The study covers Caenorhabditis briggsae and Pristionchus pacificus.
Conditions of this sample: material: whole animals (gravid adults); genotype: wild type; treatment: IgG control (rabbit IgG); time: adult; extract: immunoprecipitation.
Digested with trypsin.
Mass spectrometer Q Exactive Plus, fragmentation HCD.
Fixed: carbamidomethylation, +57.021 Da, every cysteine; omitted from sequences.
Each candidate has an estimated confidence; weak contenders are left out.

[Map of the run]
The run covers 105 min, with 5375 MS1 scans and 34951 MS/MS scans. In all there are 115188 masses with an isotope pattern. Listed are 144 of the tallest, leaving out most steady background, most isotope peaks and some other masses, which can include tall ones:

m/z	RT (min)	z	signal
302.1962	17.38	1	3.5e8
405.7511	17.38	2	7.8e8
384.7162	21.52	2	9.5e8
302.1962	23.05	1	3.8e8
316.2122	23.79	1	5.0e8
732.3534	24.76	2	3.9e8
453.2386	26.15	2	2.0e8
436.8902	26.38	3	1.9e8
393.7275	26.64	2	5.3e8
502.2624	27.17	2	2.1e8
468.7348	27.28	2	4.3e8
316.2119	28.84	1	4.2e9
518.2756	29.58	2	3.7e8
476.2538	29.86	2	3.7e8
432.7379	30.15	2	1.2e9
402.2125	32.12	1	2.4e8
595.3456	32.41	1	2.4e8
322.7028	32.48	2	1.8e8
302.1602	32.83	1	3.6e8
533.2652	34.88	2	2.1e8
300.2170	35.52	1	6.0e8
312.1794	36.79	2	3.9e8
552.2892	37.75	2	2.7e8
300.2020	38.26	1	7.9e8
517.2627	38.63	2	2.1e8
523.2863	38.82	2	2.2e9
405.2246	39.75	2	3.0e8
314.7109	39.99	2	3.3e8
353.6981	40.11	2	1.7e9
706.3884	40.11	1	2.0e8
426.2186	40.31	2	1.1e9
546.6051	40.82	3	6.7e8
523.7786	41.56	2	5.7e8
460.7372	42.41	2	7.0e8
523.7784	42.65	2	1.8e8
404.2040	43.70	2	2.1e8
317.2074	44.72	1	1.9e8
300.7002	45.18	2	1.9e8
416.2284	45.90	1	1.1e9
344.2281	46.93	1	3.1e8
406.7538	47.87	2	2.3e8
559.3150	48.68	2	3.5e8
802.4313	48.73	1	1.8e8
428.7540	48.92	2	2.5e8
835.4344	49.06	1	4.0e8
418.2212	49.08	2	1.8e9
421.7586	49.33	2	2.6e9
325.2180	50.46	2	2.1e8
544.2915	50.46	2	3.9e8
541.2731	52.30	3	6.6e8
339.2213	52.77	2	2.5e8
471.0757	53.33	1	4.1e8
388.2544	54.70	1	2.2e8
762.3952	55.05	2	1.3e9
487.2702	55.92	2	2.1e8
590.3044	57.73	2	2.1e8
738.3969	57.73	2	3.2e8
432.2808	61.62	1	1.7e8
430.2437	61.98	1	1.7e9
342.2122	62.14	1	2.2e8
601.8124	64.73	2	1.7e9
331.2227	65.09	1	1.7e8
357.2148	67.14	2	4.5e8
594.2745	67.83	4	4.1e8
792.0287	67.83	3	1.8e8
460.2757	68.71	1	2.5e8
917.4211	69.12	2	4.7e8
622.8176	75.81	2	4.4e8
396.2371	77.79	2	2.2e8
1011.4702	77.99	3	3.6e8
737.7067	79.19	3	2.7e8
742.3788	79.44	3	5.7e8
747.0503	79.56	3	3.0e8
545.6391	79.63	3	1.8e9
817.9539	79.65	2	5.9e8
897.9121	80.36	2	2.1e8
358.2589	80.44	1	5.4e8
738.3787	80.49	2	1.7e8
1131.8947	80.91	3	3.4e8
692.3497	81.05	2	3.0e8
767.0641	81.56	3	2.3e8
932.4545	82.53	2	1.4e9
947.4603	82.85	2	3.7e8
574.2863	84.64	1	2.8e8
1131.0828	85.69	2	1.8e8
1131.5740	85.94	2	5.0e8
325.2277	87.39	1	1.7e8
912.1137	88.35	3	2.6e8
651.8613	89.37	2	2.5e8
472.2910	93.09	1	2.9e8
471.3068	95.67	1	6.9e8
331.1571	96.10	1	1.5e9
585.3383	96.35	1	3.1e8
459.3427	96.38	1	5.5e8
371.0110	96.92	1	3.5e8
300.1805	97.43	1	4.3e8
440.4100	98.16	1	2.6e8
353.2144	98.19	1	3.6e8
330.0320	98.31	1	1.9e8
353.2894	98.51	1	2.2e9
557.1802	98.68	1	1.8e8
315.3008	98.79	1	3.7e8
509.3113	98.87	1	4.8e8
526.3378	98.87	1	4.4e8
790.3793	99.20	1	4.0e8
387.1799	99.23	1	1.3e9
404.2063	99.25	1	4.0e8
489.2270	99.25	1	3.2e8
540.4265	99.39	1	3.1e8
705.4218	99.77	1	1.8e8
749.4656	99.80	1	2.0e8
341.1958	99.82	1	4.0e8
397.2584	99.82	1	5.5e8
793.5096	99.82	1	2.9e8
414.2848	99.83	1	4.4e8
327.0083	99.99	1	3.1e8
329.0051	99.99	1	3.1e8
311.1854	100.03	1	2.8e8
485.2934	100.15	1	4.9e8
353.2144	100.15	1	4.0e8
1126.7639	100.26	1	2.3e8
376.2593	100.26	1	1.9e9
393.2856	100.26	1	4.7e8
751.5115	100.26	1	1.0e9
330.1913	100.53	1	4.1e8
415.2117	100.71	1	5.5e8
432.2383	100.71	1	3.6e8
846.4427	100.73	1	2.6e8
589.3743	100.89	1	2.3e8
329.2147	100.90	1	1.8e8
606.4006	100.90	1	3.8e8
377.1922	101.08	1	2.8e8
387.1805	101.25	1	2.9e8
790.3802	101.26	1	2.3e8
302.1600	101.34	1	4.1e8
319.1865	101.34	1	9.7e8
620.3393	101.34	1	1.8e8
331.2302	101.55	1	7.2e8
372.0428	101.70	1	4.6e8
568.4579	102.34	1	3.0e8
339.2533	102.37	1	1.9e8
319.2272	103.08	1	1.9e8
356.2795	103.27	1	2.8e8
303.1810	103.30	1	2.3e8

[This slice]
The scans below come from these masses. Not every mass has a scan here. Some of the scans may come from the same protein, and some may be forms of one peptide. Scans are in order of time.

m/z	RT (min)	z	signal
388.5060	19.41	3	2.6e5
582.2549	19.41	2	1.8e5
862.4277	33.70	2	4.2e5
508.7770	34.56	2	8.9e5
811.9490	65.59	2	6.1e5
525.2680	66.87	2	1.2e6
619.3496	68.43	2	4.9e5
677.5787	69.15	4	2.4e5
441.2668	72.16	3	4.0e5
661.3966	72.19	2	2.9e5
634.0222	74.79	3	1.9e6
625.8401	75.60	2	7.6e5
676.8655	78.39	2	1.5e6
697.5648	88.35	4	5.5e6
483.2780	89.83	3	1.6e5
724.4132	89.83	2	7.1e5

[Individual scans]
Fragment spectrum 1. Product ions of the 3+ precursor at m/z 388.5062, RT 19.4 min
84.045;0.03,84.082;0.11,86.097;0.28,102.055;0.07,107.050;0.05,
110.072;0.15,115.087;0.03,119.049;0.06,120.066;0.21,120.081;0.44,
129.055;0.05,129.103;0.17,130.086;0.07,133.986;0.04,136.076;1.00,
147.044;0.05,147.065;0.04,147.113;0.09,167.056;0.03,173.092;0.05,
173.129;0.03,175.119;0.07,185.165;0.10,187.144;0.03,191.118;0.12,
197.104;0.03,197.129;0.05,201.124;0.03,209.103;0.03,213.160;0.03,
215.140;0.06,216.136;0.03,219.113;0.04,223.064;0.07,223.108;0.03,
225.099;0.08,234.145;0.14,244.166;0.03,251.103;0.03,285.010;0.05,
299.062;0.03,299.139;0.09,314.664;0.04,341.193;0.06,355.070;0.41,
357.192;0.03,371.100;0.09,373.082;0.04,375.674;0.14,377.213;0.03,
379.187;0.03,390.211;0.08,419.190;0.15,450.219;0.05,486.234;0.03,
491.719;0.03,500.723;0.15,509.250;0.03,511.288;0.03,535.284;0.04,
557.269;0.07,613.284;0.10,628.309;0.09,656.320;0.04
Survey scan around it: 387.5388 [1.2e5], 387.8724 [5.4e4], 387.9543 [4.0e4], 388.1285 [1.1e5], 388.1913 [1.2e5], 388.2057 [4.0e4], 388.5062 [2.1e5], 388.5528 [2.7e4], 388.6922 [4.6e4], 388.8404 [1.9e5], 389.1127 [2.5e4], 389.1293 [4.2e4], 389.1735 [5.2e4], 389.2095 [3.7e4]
Ion assignments:
y1 +K 147.113
y2 +S 234.145
y4 +SE 450.219
y5 +Y 613.284
y6++ +H 375.674
y7++ +S 419.190
y8++ +Y 500.723
y1-H2O 129.103
y1-NH3 130.086
y2-H2O 216.136
y3-H2O++ 173.092
y8-H2O++ 491.719
a2 299.139
imm E-H2O 84.045
imm K-NH3 84.082
imm E 102.055
imm H 110.072
imm Y 136.076
Matches:
* YYSHYSESK - near certain, 99%

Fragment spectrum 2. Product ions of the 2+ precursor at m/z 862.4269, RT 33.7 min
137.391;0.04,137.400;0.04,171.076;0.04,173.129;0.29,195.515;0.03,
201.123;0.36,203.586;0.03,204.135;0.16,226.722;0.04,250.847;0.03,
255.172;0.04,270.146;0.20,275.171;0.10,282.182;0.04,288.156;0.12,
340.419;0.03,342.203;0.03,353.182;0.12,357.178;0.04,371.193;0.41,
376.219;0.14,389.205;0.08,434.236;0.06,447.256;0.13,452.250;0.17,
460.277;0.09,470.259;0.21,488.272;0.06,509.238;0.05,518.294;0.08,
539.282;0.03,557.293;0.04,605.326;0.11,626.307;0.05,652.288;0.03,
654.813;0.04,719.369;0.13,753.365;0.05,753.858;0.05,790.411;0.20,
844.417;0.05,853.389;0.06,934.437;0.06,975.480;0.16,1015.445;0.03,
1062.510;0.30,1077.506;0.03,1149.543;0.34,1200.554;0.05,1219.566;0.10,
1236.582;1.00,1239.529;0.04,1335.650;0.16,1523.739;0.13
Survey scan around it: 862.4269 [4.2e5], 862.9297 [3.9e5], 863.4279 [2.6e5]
Ion assignments:
y2 +GK 204.135
y3 +A 275.171
y4 +T 376.219
y5 +A 447.256
y6 +A 518.294
y7 +S 605.326
y8 +N 719.369
y9 +A 790.411
y11 +NA 975.480
y12 +S 1062.510
y13 +S 1149.543
y14 +S 1236.582
y15 +V 1335.650
y17 +ST 1523.739
b2 +TV 201.123
b3 +S 288.156
b4 +T 389.205
b5 +V 488.272
y10-NH3 844.417
y14-NH3 1219.566
y17-H2O++ 753.365
y17-NH3++ 753.858
b3-H2O 270.146
b4-H2O 371.193
b5-H2O 470.259
b6-H2O 557.293
a2 173.129
a5 460.277
Matches:
* TVSTVSSSNAANSAATAGK - near certain, 99%

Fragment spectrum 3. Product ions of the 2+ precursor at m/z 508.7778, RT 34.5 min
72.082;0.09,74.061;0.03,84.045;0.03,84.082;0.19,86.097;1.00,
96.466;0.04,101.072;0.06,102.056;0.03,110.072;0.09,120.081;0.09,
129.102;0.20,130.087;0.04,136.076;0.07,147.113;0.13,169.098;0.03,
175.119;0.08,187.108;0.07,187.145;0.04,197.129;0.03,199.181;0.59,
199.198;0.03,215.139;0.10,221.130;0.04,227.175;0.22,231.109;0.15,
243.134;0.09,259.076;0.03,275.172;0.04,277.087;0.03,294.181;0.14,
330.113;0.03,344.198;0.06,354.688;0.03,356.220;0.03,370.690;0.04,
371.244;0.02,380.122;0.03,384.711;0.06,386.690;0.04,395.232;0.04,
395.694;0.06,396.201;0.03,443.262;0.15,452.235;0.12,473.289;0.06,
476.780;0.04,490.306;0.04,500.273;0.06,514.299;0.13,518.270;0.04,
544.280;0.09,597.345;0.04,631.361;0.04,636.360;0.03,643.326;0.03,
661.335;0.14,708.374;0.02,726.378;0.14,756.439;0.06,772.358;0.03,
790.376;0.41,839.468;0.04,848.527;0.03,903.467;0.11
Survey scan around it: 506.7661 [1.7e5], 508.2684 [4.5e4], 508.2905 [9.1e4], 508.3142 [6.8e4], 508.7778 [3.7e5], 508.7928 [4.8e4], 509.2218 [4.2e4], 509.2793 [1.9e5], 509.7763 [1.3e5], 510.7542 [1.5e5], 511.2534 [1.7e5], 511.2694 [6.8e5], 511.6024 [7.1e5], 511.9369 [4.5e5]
Ion assignments:
y1 +K 147.113
y3 +GA 275.172
y5 +PA 443.262
y6 +A 514.299
y7 +M(ox) 661.335
y8 +E 790.376
y8++ 395.694
y9 +L 903.467
y9++ 452.235
b2 +IL 227.175
b3 +E 356.220
y1-H2O 129.102
y1-NH3 130.087
y8-CH4SO 726.378
y8-H2O++ 386.690
y9-CH4SO 839.468
a2 199.181
precursor-CH4SO++ 476.780
internal AP 169.098
internal LE-CO 215.139
internal LE 243.134
internal EM(ox)-H2O 259.076
internal EM(ox) 277.087
imm E-H2O 84.045
imm K-NH3 84.082
imm L/I 86.097
imm E 102.056
Matches:
* ILEM(ox)APAGAK - near certain, 99%

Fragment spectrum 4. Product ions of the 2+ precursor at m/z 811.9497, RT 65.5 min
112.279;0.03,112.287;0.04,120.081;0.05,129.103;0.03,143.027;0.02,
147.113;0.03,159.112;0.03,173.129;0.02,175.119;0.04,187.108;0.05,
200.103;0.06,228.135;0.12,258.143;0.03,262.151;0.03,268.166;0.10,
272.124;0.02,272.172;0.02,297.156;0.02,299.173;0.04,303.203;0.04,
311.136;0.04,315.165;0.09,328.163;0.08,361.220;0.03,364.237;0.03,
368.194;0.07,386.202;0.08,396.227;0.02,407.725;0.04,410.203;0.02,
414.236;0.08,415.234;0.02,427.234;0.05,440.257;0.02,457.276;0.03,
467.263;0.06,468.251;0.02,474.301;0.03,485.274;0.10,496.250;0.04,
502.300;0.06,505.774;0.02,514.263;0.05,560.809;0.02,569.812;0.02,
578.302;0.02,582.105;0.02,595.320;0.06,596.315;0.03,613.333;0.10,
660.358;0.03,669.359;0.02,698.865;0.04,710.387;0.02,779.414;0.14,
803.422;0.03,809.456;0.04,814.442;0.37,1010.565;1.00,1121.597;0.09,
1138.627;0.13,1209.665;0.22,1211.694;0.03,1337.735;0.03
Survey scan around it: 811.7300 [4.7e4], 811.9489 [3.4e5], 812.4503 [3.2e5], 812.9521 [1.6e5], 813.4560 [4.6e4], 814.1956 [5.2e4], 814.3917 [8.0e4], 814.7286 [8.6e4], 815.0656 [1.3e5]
Ion assignments:
y1 +R 175.119
y2 +S 262.151
y3 +V 361.220
y4 +I 474.301
y7 +PQD 814.442
y7++ 407.725
y9 +PV 1010.565
y10 +Q 1138.627
y10++ 569.812
y11 +A 1209.665
y12 +Q 1337.735
y12++ 669.359
b2 +VS 187.108
b4 +VQ 414.236
b5 +A 485.274
b6 +Q 613.333
b7 +P 710.387
b8 +V 809.456
y4-NH3 457.276
y10-NH3 1121.597
y10-H2O++ 560.809
y12-H2O++ 660.358
b3-H2O 268.166
b4-H2O 396.227
b5-H2O 467.263
b5-NH3 468.251
b6-H2O 595.320
a2 159.112
internal QA 200.103
internal VQ 228.135
internal AQP 297.156
internal VQA 299.173
internal SVQ 315.165
internal QAQ 328.163
internal SVQA 386.202
internal VQAQ 427.234
Matches:
* VSVQAQPVPQDIVSR - near certain, 99%

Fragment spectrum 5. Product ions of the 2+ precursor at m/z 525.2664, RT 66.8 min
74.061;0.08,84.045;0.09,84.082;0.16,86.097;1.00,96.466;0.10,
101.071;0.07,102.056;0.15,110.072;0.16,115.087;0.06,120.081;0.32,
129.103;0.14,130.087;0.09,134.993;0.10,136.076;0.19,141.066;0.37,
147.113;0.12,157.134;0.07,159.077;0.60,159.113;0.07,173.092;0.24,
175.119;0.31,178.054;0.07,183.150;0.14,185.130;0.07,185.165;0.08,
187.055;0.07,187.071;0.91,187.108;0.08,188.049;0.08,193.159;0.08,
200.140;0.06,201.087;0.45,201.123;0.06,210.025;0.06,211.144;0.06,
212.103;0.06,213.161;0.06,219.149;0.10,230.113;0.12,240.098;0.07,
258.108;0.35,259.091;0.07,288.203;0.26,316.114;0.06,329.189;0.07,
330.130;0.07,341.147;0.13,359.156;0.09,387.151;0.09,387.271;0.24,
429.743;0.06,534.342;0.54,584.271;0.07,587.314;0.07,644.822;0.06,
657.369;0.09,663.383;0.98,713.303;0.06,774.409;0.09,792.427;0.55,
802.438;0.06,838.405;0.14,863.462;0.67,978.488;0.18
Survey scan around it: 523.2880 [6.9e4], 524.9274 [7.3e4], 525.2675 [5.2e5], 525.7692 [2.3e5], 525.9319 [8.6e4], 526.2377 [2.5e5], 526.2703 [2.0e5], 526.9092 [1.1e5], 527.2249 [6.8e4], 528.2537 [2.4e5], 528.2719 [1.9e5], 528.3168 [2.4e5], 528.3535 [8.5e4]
Ion assignments:
y1 +R 175.119
y2 +L 288.203
y3 +V 387.271
y4 +F 534.342
y5 +E 663.383
y6 +E 792.427
y7 +A 863.462
y8 +D 978.488
b2 +AD 187.071
b3 +A 258.108
b4 +E 387.151
y6-H2O 774.409
b3-H2O 240.098
a2 159.077
a3 230.113
a4 359.156
internal AE-CO 173.092
internal VL-CO 185.165
internal AE 201.087
internal VL 213.161
internal EE 259.091
internal DAE 316.114
internal AEE 330.130
imm E-H2O 84.045
imm L/I 86.097
imm E 102.056
imm F 120.081
Matches:
* ADAEEFVLR - near certain, 99%

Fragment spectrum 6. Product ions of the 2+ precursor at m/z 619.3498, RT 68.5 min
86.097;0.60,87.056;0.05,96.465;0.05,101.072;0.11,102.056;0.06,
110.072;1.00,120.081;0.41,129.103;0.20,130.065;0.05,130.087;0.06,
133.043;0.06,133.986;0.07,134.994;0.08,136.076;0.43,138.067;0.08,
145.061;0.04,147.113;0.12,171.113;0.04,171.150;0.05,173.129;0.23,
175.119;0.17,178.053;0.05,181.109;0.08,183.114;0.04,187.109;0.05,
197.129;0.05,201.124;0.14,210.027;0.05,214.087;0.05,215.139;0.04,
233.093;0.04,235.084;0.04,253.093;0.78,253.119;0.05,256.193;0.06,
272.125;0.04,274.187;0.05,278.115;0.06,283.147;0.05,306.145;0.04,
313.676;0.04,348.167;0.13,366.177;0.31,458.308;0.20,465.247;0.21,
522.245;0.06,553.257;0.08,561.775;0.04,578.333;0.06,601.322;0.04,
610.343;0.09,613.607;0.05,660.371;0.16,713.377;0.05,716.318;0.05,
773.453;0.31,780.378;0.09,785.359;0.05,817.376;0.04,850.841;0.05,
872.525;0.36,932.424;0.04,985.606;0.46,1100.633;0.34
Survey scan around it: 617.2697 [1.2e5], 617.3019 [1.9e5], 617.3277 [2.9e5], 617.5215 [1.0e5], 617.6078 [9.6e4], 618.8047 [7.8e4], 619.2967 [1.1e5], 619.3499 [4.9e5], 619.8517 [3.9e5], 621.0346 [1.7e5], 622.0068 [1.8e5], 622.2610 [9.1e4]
Ion assignments:
y1 +R 175.119
y4 +GLI 458.308
y6 +SD 660.371
y7 +I 773.453
y8 +V 872.525
y9 +I 985.606
y10 +D 1100.633
b2 +HD 253.093
b3 +I 366.177
b4 +V 465.247
b5 +I 578.333
b2-H2O 235.084
b3-H2O 348.167
precursor-H2O++ 610.343
internal GL 171.113
internal IS-CO 173.129
internal IS-H2O 183.114
internal IS 201.124
imm L/I 86.097
imm H 110.072
Matches:
* HDIVISDGLIR - near certain, 99%

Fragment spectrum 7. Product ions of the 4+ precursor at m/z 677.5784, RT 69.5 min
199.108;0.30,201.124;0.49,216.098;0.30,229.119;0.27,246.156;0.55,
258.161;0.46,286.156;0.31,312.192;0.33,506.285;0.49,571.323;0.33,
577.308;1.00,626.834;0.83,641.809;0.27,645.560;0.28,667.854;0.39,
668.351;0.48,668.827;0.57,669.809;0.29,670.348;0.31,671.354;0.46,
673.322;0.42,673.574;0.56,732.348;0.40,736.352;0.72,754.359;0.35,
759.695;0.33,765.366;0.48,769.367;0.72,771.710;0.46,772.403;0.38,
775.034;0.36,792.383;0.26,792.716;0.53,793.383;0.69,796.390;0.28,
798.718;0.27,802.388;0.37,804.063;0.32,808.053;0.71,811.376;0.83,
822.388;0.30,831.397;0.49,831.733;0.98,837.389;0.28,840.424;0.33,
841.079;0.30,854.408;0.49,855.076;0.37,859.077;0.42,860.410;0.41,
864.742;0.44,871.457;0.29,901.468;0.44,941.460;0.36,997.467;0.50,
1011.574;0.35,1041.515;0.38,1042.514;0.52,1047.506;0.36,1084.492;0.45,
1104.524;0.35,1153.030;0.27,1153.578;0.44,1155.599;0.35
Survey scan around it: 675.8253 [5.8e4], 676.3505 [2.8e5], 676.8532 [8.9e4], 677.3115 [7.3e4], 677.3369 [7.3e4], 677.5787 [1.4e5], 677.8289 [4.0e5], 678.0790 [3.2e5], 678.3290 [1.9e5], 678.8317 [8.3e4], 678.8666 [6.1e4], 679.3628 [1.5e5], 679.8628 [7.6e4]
Ion assignments: nothing assigned
Matches: unknown

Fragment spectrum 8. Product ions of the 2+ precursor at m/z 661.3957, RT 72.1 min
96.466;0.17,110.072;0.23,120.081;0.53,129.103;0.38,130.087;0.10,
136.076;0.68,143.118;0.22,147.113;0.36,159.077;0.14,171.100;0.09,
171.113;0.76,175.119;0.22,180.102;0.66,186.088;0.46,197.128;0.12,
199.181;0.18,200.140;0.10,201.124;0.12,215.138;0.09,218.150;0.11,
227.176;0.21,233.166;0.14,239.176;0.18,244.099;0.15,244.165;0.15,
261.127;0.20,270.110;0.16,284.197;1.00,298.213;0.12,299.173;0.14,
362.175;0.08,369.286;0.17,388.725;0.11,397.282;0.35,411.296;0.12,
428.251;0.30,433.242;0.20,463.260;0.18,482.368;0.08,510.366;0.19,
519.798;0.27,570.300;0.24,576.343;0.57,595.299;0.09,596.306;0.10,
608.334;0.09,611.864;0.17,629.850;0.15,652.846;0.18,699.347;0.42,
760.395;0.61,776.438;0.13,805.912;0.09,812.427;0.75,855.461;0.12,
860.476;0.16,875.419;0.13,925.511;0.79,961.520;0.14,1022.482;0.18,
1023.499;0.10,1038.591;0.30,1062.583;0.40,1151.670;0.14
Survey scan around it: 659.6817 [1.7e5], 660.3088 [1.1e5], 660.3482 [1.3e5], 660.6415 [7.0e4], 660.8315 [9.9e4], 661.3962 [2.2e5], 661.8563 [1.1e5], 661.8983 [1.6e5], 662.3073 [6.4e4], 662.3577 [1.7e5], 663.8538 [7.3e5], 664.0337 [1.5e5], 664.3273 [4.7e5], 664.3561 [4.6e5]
Ion assignments:
y1 +K 147.113
y2 +A 218.150
y5 +GAS 433.242
y6 +H 570.300
y7 +E 699.347
y8 +L 812.427
y9 +L 925.511
y9++ 463.260
y10 +L 1038.591
y10++ 519.798
y11 +L 1151.670
y11++ 576.343
y12++ +A 611.864
b2 +VA 171.113
b3 +L 284.197
b4 +L 397.282
b5 +L 510.366
y1-H2O 129.103
y1-NH3 130.087
y2-H2O 200.140
y2-NH3 201.124
a2 143.118
a4 369.286
a5 482.368
internal AS 159.077
internal LL-CO 199.181
internal LL 227.176
internal ALL 298.213
internal ALLL 411.296
imm H 110.072
Matches:
* VALLLLEHGASAK - near certain, 99%

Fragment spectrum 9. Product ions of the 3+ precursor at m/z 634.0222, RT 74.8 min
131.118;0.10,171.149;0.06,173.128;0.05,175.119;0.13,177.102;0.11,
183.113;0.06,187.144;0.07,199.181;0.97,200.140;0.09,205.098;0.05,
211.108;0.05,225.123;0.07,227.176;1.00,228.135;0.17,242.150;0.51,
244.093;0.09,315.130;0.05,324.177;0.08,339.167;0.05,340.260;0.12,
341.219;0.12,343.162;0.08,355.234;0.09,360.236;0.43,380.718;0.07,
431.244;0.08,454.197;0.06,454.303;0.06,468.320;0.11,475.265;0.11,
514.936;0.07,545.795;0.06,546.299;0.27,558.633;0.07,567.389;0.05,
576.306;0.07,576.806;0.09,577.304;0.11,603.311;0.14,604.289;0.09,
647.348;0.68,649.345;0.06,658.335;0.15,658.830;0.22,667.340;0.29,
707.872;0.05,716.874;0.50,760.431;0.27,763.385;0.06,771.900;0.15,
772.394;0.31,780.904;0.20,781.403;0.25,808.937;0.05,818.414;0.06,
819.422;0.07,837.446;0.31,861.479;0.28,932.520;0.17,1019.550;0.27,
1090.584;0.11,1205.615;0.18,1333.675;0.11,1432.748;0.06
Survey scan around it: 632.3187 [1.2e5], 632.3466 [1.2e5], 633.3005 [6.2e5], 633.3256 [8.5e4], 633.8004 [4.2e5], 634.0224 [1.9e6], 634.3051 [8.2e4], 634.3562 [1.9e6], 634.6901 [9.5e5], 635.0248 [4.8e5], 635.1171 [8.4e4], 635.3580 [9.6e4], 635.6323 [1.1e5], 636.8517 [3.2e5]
Ion assignments:
y1 +R 175.119
y8 932.520
y9 +S 1019.550
y10 +A 1090.584
y10++ 545.795
y11 +D 1205.615
y11++ 603.311
y12 +Q 1333.675
y12++ 667.340
y13 +V 1432.748
y13++ 716.874
y14++ +Q 780.904
y15++ +L 837.446
y15+++ 558.633
b2 +LL 227.176
b3 +L 340.260
b4 +Q 468.320
b5 +V 567.389
y12-H2O++ 658.335
y12-NH3++ 658.830
y13-H2O++ 707.872
y14-H2O++ 771.900
y14-NH3++ 772.394
a2 199.181
internal QV-CO 200.140
internal QV 228.135
internal LQ 242.150
internal QD 244.093
internal QDA 315.130
internal LQV 341.219
internal VQD 343.162
internal LLQ 355.234
internal LLQV 454.303
y14++ M+1 781.403
Matches:
* LLLQVQDASQTITADKR - near certain, 99%

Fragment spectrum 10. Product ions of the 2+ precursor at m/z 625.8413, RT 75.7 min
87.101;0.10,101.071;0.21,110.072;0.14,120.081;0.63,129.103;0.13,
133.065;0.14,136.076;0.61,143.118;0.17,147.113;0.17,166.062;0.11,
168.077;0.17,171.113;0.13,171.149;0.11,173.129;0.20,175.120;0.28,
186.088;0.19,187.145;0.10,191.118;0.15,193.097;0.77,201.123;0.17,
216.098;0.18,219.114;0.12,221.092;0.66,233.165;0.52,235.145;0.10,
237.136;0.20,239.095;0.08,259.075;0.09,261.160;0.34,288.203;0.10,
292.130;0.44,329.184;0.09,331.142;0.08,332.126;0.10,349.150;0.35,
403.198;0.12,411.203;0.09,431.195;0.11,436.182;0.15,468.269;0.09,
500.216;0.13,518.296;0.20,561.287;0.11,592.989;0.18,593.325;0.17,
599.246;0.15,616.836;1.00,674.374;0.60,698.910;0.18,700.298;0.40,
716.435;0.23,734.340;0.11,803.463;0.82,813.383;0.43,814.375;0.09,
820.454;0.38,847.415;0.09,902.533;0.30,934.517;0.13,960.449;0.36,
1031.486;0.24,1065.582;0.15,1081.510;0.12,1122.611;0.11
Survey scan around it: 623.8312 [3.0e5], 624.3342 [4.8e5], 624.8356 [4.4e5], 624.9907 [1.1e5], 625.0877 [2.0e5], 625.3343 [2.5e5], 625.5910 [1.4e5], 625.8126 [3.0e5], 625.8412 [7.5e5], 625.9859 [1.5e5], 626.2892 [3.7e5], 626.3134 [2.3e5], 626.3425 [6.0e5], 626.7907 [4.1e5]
Ion assignments:
y1 +R 175.120
y2 +L 288.203
y4 +ET 518.296
y6 +VV 716.435
y7 +S 803.463
y8 +V 902.533
y9 +Y 1065.582
y10 +G 1122.611
b2 +QG 186.088
b3 +Y 349.150
b2-H2O 168.077
b3-H2O 331.142
b3-NH3 332.126
b4-NH3 431.195
a1 101.071
precursor-H2O++ 616.836
imm Y 136.076
Matches:
* QGYVSVVETLR - near certain, 99%
Likely co-fragmented peptide: GYAFLTYCEK (2+), giving y1 147.113, b2 221.092, b3 292.130, y4 599.246, y5 700.298, y6 813.383, y7 960.449, y8 1031.486

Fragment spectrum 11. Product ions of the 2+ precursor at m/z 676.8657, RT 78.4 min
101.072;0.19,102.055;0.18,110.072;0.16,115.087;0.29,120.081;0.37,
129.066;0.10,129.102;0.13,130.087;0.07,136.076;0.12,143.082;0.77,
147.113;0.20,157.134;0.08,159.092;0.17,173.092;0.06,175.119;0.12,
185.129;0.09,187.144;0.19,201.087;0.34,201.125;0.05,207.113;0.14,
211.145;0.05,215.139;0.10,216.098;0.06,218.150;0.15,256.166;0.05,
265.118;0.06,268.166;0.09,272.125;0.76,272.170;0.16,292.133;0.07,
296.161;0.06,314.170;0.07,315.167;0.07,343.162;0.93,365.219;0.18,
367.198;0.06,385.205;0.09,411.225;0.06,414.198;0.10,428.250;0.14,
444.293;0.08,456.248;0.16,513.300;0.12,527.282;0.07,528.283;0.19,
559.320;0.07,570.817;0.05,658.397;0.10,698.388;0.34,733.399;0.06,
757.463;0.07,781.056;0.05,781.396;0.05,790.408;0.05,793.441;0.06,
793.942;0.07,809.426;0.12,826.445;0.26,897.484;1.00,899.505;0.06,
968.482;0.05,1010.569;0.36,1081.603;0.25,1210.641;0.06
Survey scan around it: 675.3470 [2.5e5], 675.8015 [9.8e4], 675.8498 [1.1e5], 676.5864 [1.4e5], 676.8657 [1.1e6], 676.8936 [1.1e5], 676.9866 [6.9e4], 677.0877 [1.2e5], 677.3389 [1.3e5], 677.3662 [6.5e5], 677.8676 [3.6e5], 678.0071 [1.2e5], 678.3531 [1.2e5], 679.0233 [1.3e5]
Ion assignments:
y1 +K 147.113
y2 +A 218.150
y3 +F 365.219
y4 +Y 528.283
y6 +GL 698.388
y7 +Q 826.445
y8 +A 897.484
y9 +I 1010.569
y10 +A 1081.603
y11 +E 1210.641
b2 +AA 143.082
b3 +E 272.125
b4 +A 343.162
b5 +I 456.248
b6 +A 527.282
y1-H2O 129.102
y1-NH3 130.087
y2-NH3 201.125
y7-NH3 809.426
a2 115.087
a4 315.167
a5 428.250
internal AI-CO 157.134
internal AE-CO 173.092
internal AI 185.129
internal AE 201.087
internal AIA 256.166
internal EAI-H2O 296.161
internal EAI 314.170
imm Q 101.072
imm E 102.055
imm F 120.081
imm Y 136.076
Matches:
* AAEAIAQGLYFAK - near certain, 99%

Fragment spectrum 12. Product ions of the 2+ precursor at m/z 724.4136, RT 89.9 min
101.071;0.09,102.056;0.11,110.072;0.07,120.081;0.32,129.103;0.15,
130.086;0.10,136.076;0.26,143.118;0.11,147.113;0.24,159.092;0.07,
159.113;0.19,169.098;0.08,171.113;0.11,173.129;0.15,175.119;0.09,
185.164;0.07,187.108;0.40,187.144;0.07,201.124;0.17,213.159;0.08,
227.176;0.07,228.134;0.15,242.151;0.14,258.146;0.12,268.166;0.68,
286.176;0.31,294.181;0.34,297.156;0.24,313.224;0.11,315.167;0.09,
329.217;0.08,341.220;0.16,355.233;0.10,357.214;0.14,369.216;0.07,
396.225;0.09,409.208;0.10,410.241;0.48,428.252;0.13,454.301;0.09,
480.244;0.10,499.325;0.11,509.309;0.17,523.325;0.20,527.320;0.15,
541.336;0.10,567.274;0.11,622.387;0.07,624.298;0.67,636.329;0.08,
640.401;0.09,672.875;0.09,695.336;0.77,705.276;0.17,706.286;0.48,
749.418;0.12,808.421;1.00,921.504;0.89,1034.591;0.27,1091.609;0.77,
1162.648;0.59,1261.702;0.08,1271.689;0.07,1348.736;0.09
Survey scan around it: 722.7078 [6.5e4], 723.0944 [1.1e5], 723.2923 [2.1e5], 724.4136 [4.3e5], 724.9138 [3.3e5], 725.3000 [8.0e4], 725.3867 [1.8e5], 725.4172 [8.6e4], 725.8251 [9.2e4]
Ion assignments:
y1 +K 147.113
y2 +F 294.181
y3 +D 409.208
y4 +A 480.244
y5 +S 567.274
y6 +G 624.298
y7 +A 695.336
y8 +L 808.421
y9 +I 921.504
y10 +L 1034.591
y11 +G 1091.609
y12 +A 1162.648
y14 +SV 1348.736
b2 +VS 187.108
b3 +V 286.176
b4 +A 357.214
b6 +GL 527.320
b7 +I 640.401
y1-H2O 129.103
y1-NH3 130.086
b2-H2O 169.098
b3-H2O 268.166
b5-H2O 396.225
b6-H2O 509.309
b7-H2O 622.387
a2 159.113
a4 329.217
a6 499.325
internal VA-CO 143.118
internal VA 171.113
internal LI 227.176
internal VAG 228.134
internal AGL 242.151
internal SVA 258.146
internal SVAG 315.167
internal VAGL 341.220
internal AGLI 355.233
imm F 120.081
Matches:
* VSVAGLILAGSADFK - near certain, 99%

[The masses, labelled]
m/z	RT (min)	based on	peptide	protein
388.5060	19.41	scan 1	YYSHYSESK	Hsd-2 (A0A2A6B7P8)
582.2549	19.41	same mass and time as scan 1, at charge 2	YYSHYSESK	Hsd-2 (A0A2A6B7P8)
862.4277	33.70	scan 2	TVSTVSSSNAANSAATAGK	Lst-4 (A0A2A6CBA1)
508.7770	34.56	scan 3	ILEM(ox)APAGAK	Unc-44 (A0A2A6CAS0)
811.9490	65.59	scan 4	VSVQAQPVPQDIVSR	Unc-44 (A0A2A6CAS0)
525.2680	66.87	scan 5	ADAEEFVLR	Hsd-2 (A0A2A6B7P8)
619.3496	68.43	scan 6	HDIVISDGLIR	Lst-4 (A0A2A6CBA1)
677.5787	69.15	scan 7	unknown	-
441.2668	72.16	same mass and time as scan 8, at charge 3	VALLLLEHGASAK	Unc-44 (A0A2A6CAS0)
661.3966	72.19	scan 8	VALLLLEHGASAK	Unc-44 (A0A2A6CAS0)
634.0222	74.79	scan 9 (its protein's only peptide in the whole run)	LLLQVQDASQTITADKR	ADP/ATP translocase (A0AAE9J3D7) (rests on one peptide)
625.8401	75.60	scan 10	QGYVSVVETLR	Unc-44 (A0A2A6CAS0)
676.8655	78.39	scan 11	AAEAIAQGLYFAK	Hsd-2 (A0A2A6B7P8)
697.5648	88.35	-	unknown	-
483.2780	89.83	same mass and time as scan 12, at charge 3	VSVAGLILAGSADFK	Eukaryotic peptide chain release factor subunit 1 (A0A2A6CGE0)
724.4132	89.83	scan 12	VSVAGLILAGSADFK	Eukaryotic peptide chain release factor subunit 1 (A0A2A6CGE0)

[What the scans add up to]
- Scans 1, 5 and 11: 3 peptides of Hsd-2 (WBGene00099693, A0A2A6B7P8, Pristionchus pacificus). These scans cover residues 144-161 and 189-201 of its 376 residues.
- Scans 2 and 6: 2 peptides of Lst-4 (WBGene00106826, A0A2A6CBA1, Pristionchus pacificus). These scans cover residues 631-649 and 683-693 of its 1053 residues.
- Scans 3, 4, 8 and 10: 4 peptides of Unc-44 (WBGene00095954, A0A2A6CAS0, Pristionchus pacificus). These scans cover residues 595-607, 788-798, 1013-1022 and 1146-1160 of its 7371 residues.